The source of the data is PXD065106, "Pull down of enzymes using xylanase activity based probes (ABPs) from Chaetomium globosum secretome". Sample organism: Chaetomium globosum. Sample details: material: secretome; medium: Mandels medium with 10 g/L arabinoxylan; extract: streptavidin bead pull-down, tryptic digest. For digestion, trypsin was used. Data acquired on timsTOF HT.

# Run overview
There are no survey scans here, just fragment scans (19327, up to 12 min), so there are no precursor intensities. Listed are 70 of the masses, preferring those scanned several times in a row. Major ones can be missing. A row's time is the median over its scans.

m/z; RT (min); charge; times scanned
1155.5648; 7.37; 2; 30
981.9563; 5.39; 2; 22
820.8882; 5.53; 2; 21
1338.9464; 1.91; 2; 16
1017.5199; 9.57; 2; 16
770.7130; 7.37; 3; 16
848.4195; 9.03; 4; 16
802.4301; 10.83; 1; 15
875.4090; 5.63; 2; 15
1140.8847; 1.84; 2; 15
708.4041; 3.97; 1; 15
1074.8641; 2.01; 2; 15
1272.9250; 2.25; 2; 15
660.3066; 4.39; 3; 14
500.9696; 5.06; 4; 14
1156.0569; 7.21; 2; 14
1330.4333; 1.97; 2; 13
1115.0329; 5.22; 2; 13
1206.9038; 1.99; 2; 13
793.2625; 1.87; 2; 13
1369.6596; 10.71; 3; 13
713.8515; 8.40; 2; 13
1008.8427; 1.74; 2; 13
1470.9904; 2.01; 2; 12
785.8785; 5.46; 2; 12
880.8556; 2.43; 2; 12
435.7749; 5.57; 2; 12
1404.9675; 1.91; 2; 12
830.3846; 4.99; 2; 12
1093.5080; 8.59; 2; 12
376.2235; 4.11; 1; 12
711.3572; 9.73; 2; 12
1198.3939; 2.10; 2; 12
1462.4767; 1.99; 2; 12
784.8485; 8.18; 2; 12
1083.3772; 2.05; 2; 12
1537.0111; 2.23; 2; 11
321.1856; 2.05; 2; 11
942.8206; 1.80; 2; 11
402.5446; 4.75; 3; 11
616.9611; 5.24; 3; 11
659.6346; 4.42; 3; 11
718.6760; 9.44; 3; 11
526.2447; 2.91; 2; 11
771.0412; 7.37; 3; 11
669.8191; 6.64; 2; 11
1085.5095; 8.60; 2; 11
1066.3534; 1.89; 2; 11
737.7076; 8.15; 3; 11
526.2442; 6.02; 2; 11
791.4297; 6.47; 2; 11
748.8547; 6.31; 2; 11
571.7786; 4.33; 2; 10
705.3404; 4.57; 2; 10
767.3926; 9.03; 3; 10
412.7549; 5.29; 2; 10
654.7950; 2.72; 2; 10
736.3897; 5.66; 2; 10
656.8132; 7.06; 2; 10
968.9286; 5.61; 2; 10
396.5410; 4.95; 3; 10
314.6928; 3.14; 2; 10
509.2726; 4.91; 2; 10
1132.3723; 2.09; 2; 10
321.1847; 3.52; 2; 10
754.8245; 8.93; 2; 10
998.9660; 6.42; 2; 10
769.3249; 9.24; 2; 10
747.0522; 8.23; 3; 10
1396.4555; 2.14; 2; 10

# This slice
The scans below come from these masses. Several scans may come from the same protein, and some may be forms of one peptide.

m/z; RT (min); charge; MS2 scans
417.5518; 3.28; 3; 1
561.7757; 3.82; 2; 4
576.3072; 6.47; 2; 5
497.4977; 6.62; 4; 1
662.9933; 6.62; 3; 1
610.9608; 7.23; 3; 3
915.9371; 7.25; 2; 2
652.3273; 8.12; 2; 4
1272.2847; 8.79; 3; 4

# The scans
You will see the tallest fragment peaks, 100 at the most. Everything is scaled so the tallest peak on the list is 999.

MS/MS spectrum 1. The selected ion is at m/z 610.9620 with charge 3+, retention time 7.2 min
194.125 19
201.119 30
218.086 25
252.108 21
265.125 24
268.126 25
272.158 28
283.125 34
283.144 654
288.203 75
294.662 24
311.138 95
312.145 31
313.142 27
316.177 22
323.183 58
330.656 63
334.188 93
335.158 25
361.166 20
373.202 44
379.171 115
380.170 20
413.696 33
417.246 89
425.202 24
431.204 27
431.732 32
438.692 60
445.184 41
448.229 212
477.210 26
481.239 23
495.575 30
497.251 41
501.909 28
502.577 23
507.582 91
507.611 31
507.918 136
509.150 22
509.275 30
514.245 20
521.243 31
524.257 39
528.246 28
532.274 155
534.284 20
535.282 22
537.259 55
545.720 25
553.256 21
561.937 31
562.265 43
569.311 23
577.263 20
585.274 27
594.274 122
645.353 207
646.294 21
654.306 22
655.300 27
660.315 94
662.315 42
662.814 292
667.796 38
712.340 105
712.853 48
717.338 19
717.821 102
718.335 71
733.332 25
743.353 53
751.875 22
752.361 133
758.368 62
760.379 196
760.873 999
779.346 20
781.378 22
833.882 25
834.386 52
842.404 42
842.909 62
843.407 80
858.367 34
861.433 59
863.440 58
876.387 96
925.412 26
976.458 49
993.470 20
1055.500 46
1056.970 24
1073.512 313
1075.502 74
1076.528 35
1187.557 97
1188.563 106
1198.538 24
What it could be:
* FYPVHNPDTDLDELR - 0.99
Peak identities:
internal HN 252.11
a2 283.14
y2 288.20
b2 311.14
y5^2 323.18
internal PVH 334.19
y3 417.25
internal PVHN 448.23
b8-NH3^2 477.21
internal YPVH 497.25
y13^3 507.58
y13^3+i 507.92
y4 532.27
y9^2 537.26
y14^3 561.94
y10-H2O^2 585.27
y10^2 594.27
y5 645.35
y11-NH3^2 654.31
internal PVHNPD 660.32
y11^2 662.81
y12^2 712.34
y6-NH3 743.35
y13-H2O^2 751.88
y13-NH3^2 752.36
b6 758.37
y6 760.38
y13^2 760.87
y14-NH3^2 833.88
y14^2 842.40
y14^2+i 842.91
y14^2+2i 843.41
y7 861.43
y8 976.46
y9-H2O 1055.50
y9 1073.51
y10 1187.56
y10+i 1188.56

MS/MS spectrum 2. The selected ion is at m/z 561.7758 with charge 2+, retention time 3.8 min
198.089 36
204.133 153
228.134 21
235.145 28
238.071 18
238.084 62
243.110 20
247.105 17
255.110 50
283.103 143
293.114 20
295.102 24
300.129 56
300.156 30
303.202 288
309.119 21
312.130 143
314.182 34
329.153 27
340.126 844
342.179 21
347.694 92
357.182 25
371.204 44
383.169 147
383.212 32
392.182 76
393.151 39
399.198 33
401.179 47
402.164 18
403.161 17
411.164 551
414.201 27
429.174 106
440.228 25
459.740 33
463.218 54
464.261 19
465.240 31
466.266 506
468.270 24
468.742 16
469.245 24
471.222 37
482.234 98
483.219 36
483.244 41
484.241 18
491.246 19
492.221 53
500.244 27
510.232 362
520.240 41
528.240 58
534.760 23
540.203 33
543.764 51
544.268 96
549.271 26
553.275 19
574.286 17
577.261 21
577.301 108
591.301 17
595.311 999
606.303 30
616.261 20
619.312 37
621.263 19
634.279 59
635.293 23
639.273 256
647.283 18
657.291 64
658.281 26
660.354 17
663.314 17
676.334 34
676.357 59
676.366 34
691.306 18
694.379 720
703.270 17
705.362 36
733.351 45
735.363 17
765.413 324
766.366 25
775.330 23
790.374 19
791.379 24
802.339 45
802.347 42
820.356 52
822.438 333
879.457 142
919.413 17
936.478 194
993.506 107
What it could be:
* EGGGGAVEYVGK - 0.99
Peak identities:
y2 204.13
internal GAV 228.13
internal GGGA 243.11
b4-H2O 283.10
internal EY 293.11
internal AVE 300.16
y3 303.20
b5-H2O 340.13
y6^2 347.69
y7^2 383.21
internal VEY 392.18
a6 401.18
b6-H2O 411.16
b6 429.17
y9^2 440.23
y10-H2O^2 459.74
internal AVEY 463.22
y4 466.27
y10^2 468.74
a7 500.24
b7-H2O 510.23
b7 528.24
y5-H2O 577.30
y5 595.31
b8-H2O 639.27
b8 657.29
y6-H2O 676.37
y6 694.38
y7 765.41
b9-H2O 802.34
b9 820.36
y8 822.44
y9 879.46
b10 919.41
y10 936.48
y11 993.51

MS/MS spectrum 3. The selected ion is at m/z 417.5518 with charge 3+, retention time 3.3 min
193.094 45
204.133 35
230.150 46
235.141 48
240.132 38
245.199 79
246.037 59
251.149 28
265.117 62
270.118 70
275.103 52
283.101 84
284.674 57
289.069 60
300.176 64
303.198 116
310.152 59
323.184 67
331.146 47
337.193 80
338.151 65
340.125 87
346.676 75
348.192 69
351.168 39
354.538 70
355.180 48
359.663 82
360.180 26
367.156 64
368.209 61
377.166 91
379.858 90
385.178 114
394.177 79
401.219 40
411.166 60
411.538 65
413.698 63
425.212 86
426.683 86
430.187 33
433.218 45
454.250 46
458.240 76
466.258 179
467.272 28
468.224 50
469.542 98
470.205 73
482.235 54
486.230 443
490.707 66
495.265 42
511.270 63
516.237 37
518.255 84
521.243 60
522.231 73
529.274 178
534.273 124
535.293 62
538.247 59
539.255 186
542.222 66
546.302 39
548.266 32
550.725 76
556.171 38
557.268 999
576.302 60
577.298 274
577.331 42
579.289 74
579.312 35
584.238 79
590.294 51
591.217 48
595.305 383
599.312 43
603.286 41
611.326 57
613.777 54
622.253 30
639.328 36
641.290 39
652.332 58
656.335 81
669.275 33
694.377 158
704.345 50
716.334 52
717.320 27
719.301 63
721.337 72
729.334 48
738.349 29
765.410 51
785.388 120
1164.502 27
Compared with scan 2, the neutral mass is about 128.10 Da heavier. Shared peaks include that scan's y2, y3, y4, y5, y6 and y7. Moved by the same mass: that scan's b6 to 557.27 (b7 here), b7 to 656.34 (b8 here), b8 to 785.39 (b9 here).
What it could be:
* KEGGGGAVEYVGK - 0.99
Peak identities:
y2 204.13
a2 230.15
b2-H2O 240.13
y3 303.20
y4 466.26
b6-H2O 468.22
b6 486.23
a7 529.27
b7-H2O 539.26
b7 557.27
y5-H2O 577.30
y5 595.31
b8 656.34
y6 694.38
y7 765.41
b9 785.39

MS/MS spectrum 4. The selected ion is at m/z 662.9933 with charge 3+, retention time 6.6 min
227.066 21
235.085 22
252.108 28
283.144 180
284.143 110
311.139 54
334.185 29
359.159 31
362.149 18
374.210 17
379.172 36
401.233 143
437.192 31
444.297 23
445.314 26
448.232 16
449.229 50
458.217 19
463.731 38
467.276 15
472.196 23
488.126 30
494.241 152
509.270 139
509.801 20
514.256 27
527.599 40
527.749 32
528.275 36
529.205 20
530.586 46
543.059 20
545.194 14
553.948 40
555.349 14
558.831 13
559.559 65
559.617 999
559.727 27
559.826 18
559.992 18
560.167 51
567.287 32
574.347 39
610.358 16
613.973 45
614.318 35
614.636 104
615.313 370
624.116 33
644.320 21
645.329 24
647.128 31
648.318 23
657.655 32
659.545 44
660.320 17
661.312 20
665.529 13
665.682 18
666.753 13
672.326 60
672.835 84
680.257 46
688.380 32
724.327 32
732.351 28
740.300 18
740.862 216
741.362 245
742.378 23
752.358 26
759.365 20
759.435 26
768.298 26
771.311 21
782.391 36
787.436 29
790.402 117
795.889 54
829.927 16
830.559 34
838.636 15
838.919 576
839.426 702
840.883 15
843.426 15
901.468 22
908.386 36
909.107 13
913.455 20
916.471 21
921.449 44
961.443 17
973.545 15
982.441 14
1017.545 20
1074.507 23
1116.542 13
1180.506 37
Compared with scan 1, this peptide measures about 156.09 Da heavier. Shared peaks include that scan's b2. Shifted by that mass, divided by the ion's charge: that scan's y2 to 444.30 (y3 here), y4 to 688.38 (y5 here), y5^2 to 401.23 (y6^2 here), y6 to 916.47 (y7 here), y7 to 1017.55 (y8 here).
What it could be:
* FYPVHNPDTDLDELRR - 0.99
Peak identities:
a2 283.14
b2 311.14
internal PVH 334.19
y6^2 401.23
y3 444.30
internal PVHN 448.23
y8^2 509.27
y14^3 559.62
y15^3 613.97
y10^2 615.31
b5 644.32
y11^2 672.33
y5 688.38
y12-NH3^2 732.35
y12^2 740.86
y12^2+i 741.36
y13^2 790.40
y14-H2O^2 829.93
y14^2 838.92
y14^2+i 839.43
y7 916.47
y8 1017.55

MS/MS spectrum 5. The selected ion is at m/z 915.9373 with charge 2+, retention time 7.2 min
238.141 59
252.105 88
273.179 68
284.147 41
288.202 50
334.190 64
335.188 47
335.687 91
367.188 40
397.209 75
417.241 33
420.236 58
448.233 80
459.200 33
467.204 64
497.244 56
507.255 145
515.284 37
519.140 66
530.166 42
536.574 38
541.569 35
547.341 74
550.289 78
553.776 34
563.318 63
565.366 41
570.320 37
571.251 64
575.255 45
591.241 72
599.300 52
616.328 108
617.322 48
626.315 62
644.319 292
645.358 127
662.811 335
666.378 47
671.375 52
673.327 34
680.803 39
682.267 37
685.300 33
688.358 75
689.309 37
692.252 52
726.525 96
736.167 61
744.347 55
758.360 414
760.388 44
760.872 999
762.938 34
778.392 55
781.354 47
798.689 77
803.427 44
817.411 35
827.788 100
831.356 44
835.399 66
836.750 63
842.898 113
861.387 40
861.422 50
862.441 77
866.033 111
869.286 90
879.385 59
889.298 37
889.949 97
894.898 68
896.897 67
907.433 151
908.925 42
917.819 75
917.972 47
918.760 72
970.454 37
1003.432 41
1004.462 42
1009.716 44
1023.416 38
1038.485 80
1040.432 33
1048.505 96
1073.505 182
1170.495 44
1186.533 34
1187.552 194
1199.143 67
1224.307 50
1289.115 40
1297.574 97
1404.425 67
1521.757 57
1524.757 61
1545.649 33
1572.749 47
The same neutral mass as scan 1, in a different charge state and at about the same time. Recurring here: scan 1's y3, y5, y6, y7, y9, y10, y11^2 and y13^2.
What it could be:
* FYPVHNPDTDLDELR - 0.99
Peak identities:
y2 288.20
y3 417.24
internal PVHN 448.23
b4 507.26
a5 616.33
b5-H2O 626.32
b5 644.32
y5 645.36
y11^2 662.81
b6 758.36
y6 760.39
y13^2 760.87
y7 861.42
precursor-NH3^2 907.43
b8 970.45
y9 1073.51
b10 1186.53
y10 1187.55

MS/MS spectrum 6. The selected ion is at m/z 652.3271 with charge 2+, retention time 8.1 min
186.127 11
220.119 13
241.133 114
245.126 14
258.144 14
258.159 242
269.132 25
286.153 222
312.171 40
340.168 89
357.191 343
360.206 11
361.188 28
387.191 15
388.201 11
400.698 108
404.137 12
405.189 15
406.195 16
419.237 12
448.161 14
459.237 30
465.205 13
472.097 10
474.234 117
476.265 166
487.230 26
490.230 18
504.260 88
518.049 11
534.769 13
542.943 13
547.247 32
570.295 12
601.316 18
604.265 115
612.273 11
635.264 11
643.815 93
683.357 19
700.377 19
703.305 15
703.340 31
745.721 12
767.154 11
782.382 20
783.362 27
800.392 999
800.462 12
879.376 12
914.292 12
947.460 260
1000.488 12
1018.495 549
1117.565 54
What it could be:
* WVAFPVGGEGER - 0.99
Peak identities:
a2 258.16
b2 286.15
b3 357.19
y3 361.19
y8^2 400.70
y9^2 474.23
a4 476.27
y4 490.23
b4 504.26
y5 547.25
b5 601.32
y6 604.27
precursor-NH3^2 643.82
b6 700.38
y7 703.34
y8-H2O 782.38
y8-NH3 783.36
y8 800.39
y9 947.46
b10 1000.49
y10 1018.50
y11 1117.57

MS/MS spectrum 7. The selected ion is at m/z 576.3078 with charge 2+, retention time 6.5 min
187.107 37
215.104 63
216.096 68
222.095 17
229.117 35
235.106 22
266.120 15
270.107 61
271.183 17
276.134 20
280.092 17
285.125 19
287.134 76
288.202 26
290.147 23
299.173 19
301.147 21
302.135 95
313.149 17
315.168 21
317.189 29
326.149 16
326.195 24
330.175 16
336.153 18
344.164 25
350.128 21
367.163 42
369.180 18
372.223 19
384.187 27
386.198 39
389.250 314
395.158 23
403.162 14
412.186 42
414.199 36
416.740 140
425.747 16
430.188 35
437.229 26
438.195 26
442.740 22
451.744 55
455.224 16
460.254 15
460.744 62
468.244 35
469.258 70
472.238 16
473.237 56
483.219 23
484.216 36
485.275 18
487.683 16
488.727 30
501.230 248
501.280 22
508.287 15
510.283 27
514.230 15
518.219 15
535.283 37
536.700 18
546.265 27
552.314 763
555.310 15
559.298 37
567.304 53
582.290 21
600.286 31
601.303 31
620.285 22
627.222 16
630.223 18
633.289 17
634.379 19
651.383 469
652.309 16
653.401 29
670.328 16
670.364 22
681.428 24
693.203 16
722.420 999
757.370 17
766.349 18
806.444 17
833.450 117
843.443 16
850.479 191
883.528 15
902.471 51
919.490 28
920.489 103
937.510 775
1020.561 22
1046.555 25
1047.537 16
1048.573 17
What it could be:
* DVSQAVYTLR - 0.99
Peak identities:
a2 187.11
b2 215.10
internal SQ 216.10
internal SQA 287.13
y2 288.20
internal QAV 299.17
b3 302.14
internal VSQ 315.17
y5-H2O^2 317.19
y5^2 326.20
y3-NH3 372.22
y3 389.25
b4-H2O 412.19
y7-H2O^2 416.74
y7^2 425.75
y8-H2O^2 460.25
y8-NH3^2 460.74
y8^2 469.26
a5 473.24
b5-H2O 483.22
b5 501.23
y9-NH3^2 510.28
y4-NH3 535.28
y4 552.31
precursor-H2O^2 567.30
b6-H2O 582.29
y5 651.38
y6 722.42
y7-NH3 833.45
y7 850.48
y8-NH3 920.49
y8 937.51

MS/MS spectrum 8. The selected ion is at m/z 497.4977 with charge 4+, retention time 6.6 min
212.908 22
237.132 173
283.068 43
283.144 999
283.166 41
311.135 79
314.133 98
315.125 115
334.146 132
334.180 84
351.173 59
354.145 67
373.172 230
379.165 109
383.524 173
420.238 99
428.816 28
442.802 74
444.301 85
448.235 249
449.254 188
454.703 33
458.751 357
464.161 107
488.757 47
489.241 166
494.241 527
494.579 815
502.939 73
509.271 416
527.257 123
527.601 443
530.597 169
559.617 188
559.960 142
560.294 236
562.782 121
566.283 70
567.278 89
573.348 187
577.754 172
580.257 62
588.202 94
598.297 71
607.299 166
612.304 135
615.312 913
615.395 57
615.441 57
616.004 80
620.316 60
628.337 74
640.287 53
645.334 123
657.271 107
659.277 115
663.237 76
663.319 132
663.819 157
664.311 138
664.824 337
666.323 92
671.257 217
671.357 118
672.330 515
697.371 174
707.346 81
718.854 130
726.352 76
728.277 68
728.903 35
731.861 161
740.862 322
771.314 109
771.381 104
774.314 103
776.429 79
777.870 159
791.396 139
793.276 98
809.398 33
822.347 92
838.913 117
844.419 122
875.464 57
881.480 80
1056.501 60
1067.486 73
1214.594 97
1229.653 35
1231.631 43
The same neutral mass as scan 4, at another charge and at about the same time. The peaks in common include that scan's b2, y3, y8^2, y10^2, y11^2, y12^2, y14^2 and y14^3.
What it could be:
* FYPVHNPDTDLDELRR - 0.99
Peak identities:
a2 283.14
b2 311.14
internal PDT 314.13
y3 444.30
y7^2 458.75
b4-H2O 489.24
y12^3 494.24
y12^3+i 494.58
y8^2 509.27
y13^3 527.26
y14^3 559.62
y4 573.35
y10^2 615.31
internal PDTDLD 657.27
y11-H2O^2 663.32
y11-NH3^2 663.82
y5-NH3 671.36
y11^2 672.33
y12-H2O^2 731.86
y12^2 740.86
y14^2 838.91

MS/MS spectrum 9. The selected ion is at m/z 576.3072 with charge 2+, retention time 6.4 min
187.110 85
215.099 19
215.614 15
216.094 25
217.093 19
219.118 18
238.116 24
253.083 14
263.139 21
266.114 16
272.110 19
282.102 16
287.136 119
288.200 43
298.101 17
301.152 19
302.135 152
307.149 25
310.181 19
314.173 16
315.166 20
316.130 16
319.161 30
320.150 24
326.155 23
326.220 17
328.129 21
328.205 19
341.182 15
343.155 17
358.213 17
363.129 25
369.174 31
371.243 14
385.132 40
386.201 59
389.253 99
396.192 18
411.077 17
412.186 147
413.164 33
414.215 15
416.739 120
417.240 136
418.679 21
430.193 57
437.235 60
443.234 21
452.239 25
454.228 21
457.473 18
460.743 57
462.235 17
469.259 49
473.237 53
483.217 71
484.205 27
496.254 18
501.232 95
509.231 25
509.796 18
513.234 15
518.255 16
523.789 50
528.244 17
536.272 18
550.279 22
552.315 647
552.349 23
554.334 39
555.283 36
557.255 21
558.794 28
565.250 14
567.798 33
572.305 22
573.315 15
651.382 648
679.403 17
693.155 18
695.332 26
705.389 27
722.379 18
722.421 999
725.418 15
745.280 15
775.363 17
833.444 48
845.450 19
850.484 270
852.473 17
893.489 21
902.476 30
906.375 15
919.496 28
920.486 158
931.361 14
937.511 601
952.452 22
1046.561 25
Same precursor as scan 7 and at about the same time. Shared peaks include that scan's y2, y3, y4, y5, y6, y7, y8 and y8^2.
What it could be:
* DVSQAVYTLR - 0.99
Peak identities:
a2 187.11
b2 215.10
internal VY 263.14
internal SQA 287.14
y2 288.20
b3 302.14
internal VSQ 315.17
y3-H2O 371.24
internal VSQA 386.20
y3 389.25
b4-H2O 412.19
b4-NH3 413.16
y7-H2O^2 416.74
b4 430.19
y8-NH3^2 460.74
internal QAVY 462.24
y8^2 469.26
a5 473.24
b5-H2O 483.22
b5-NH3 484.21
b5 501.23
y4 552.32
precursor-NH3^2 567.80
y5 651.38
y6-NH3 705.39
y6 722.42
y7-NH3 833.44
y7 850.48
y8-H2O 919.50
y8-NH3 920.49
y8 937.51

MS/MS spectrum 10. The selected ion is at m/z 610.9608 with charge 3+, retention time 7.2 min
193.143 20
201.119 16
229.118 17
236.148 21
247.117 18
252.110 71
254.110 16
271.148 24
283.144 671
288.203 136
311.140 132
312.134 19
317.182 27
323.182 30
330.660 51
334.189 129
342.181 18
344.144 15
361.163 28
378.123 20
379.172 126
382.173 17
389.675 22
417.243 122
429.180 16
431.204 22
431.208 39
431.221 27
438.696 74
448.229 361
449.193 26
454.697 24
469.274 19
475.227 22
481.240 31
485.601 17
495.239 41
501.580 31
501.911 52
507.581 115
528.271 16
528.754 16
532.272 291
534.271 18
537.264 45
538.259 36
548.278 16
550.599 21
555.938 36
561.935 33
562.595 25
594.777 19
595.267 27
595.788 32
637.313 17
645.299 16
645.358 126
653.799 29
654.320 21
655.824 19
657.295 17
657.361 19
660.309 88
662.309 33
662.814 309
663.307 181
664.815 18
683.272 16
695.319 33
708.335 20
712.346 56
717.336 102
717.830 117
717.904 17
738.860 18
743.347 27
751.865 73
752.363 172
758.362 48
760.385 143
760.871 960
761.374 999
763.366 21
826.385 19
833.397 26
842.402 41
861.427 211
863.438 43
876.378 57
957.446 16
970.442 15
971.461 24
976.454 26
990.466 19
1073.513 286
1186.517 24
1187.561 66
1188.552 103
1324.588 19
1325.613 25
Same neutral mass as scan 5, at another charge and at about the same time. Recurring here: that scan's y3, y5, y6, y7, y9, y10, y11^2 and y13^2.
What it could be:
* FYPVHNPDTDLDELR - 0.99
Peak identities:
internal DL 229.12
internal HN 252.11
a2 283.14
y2 288.20
b2 311.14
y5^2 323.18
internal PVH 334.19
internal DLD 344.14
y3 417.24
y7^2 431.22
internal PVHN 448.23
y13^3 507.58
y4 532.27
y9^2 537.26
y14^3 561.94
y5 645.36
y11-H2O^2 653.80
internal PVHNPD 660.31
y11^2 662.81
y12^2 712.35
y13-H2O^2 751.87
y13-NH3^2 752.36
b6 758.36
y6 760.39
y13^2 760.87
y13^2+i 761.37
y14-H2O^2 833.40
y14^2 842.40
y7 861.43
b8 970.44
y8 976.45
y9 1073.51
b10 1186.52
y10 1187.56

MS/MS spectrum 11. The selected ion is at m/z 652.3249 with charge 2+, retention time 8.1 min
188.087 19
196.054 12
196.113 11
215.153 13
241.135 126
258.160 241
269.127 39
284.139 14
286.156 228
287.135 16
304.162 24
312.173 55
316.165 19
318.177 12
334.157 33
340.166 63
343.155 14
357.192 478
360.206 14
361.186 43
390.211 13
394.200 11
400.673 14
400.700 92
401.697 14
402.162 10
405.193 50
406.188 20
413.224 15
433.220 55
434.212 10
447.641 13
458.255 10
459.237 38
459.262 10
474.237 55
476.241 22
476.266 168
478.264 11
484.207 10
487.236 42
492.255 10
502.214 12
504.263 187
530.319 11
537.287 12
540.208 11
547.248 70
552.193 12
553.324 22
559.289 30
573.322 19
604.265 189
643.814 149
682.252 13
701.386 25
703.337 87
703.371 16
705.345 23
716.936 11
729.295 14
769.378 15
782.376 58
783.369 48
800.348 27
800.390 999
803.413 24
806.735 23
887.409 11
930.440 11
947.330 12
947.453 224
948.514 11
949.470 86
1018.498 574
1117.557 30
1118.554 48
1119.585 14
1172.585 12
Same precursor as scan 6 and at about the same time. The peaks in common include scan 6's y6, y7, y8, y8^2, y9, y9^2, y10 and y11.
What it could be:
* WVAFPVGGEGER - 0.99
Peak identities:
a2 258.16
b2 286.16
y2-NH3 287.14
y2 304.16
internal AFP 316.17
b3 357.19
y3 361.19
y8^2 400.70
y9^2 474.24
a4 476.27
b4 504.26
y5 547.25
y11^2 559.29
y6 604.27
precursor-NH3^2 643.81
y7 703.34
y8-H2O 782.38
y8-NH3 783.37
y8 800.39
y9-NH3 930.44
y9 947.45
y10 1018.50
y11 1117.56

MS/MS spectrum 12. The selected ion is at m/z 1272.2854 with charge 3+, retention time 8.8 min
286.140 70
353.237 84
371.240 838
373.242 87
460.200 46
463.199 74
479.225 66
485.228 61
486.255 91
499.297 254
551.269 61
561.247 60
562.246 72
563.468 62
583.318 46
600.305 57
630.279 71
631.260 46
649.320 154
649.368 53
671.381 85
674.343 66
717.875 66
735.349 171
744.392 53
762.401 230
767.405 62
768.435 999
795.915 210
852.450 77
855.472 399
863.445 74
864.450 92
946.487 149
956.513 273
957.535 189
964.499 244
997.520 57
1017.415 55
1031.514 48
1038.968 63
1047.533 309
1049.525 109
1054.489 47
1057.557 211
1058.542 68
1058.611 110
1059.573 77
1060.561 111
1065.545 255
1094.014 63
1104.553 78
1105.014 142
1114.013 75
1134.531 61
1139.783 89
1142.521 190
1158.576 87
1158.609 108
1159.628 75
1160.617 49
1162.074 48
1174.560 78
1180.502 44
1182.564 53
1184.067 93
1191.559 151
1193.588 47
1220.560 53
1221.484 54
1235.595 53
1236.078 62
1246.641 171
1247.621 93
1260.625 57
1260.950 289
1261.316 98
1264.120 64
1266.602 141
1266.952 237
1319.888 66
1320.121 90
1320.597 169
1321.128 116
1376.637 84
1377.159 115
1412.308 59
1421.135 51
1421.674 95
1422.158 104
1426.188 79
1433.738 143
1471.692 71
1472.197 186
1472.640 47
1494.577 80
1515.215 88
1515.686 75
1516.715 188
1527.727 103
What it could be:
* SLDGLYLTTTPQSDTDDTSTLGVSTSTTTSPATQPVR - 0.90
Peak identities:
internal LDG 286.14
y3 371.24
b5 486.26
y4 499.30
y5-NH3 583.32
b6 649.32
y6 671.38
b7-H2O 744.39
b7 762.40
y7 768.44
y8 855.47
b8 863.45
b9-H2O 946.49
y9 956.51
b9 964.50
b10-H2O 1047.53
y10 1057.56
b10 1065.55
y11 1158.61
y23^2 1162.07
precursor-NH3^3 1266.60
y28^2 1426.19
y14 1433.74

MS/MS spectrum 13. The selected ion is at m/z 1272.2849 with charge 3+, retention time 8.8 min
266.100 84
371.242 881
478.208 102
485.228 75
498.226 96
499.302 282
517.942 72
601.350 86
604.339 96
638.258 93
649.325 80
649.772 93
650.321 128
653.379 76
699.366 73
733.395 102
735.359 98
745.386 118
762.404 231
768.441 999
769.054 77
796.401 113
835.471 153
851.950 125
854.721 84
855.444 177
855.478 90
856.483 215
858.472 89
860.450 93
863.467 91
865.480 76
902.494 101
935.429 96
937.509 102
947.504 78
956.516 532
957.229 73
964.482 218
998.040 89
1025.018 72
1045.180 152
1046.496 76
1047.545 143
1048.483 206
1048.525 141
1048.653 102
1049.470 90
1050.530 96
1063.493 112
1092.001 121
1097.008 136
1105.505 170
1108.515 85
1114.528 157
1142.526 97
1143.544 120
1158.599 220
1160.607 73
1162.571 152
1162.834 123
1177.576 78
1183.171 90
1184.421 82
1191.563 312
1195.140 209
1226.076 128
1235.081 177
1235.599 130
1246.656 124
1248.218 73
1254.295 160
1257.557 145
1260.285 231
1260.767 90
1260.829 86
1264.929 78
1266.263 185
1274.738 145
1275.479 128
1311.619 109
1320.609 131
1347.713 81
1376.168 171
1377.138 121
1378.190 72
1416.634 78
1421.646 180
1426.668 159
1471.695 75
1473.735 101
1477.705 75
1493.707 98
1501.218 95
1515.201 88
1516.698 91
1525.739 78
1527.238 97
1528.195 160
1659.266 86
The same precursor as scan 12 and at about the same time. Recurring here: scan 12's b7, b9, y3, y4, y7, y8, y9 and y11.
What it could be:
* SLDGLYLTTTPQSDTDDTSTLGVSTSTTTSPATQPVR - 0.90
Peak identities:
y3 371.24
y4 499.30
b6 649.33
y6-H2O 653.38
b7 762.40
y7 768.44
y17^2 851.95
y8 855.48
b8 863.47
y18^2 902.49
y9 956.52
b9 964.48
b10-H2O 1047.55
y11 1158.60
precursor-H2O^3 1266.26
y30^2 1527.24

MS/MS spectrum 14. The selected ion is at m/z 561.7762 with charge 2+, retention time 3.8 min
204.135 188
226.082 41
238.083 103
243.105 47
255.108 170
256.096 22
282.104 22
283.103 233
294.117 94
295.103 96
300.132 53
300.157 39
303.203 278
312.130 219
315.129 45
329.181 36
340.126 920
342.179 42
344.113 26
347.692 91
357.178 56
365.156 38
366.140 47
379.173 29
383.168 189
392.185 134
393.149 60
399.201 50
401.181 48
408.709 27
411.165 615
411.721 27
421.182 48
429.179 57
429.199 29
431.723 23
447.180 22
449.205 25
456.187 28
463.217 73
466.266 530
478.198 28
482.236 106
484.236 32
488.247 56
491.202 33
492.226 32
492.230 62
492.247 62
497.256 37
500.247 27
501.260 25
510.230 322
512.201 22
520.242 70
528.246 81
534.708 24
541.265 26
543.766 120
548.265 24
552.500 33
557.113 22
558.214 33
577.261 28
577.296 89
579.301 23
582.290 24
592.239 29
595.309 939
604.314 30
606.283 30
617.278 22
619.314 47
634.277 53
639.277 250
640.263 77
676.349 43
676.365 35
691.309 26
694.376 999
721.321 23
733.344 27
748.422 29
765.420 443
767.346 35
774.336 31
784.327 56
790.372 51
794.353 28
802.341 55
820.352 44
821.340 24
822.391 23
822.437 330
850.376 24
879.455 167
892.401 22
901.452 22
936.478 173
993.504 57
The same precursor as scan 2 and at about the same time. Recurring here: that scan's y5, y6, y6^2, y7, y8, y9, y10 and y11.
What it could be:
* EGGGGAVEYVGK - 0.99
Peak identities:
y2 204.14
b3-H2O 226.08
b4-H2O 283.10
internal AVE 300.16
y3 303.20
b5-H2O 340.13
y6^2 347.69
internal GAVE 357.18
internal VEY 392.19
a6 401.18
b6-H2O 411.17
y8^2 411.72
b6 429.18
y9-NH3^2 431.72
internal EYVG 449.21
internal AVEY 463.22
y4 466.27
y11-H2O^2 488.25
y11^2 497.26
a7 500.25
b7-H2O 510.23
b7 528.25
y5-H2O 577.30
y5 595.31
b8-H2O 639.28
y6-H2O 676.37
y6 694.38
y7 765.42
b9-H2O 802.34
b9 820.35
y8 822.44
y9 879.46
y10 936.48
y11 993.50

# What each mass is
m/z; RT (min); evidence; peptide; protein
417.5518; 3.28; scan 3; KEGGGGAVEYVGK; Uncharacterized protein (Q2HEG1)
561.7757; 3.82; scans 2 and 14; EGGGGAVEYVGK; Uncharacterized protein (Q2HEG1)
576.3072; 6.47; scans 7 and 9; DVSQAVYTLR; Uncharacterized protein (Q2HEG1)
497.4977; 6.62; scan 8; FYPVHNPDTDLDELRR; Uncharacterized protein (Q2HEG1)
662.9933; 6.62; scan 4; FYPVHNPDTDLDELRR; Uncharacterized protein (Q2HEG1)
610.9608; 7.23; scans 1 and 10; FYPVHNPDTDLDELR; Uncharacterized protein (Q2HEG1)
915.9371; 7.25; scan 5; FYPVHNPDTDLDELR; Uncharacterized protein (Q2HEG1)
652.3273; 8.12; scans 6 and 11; WVAFPVGGEGER; Uncharacterized protein (Q2HEG1)
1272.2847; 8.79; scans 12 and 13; SLDGLYLTTTPQSDTDDTSTLGVSTSTTTSPATQPVR; Uncharacterized protein (Q2HEG1)

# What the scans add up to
- Scans 1, 2, 3, 4, 5, 6, 7, 8, 9, 10, 11, 12, 13 and 14: 7 peptides of Uncharacterized protein (CHGG_01393, Q2HEG1). These scans cover residues 23-32, 39-91, 142-154 and 162-173 of its 202 residues.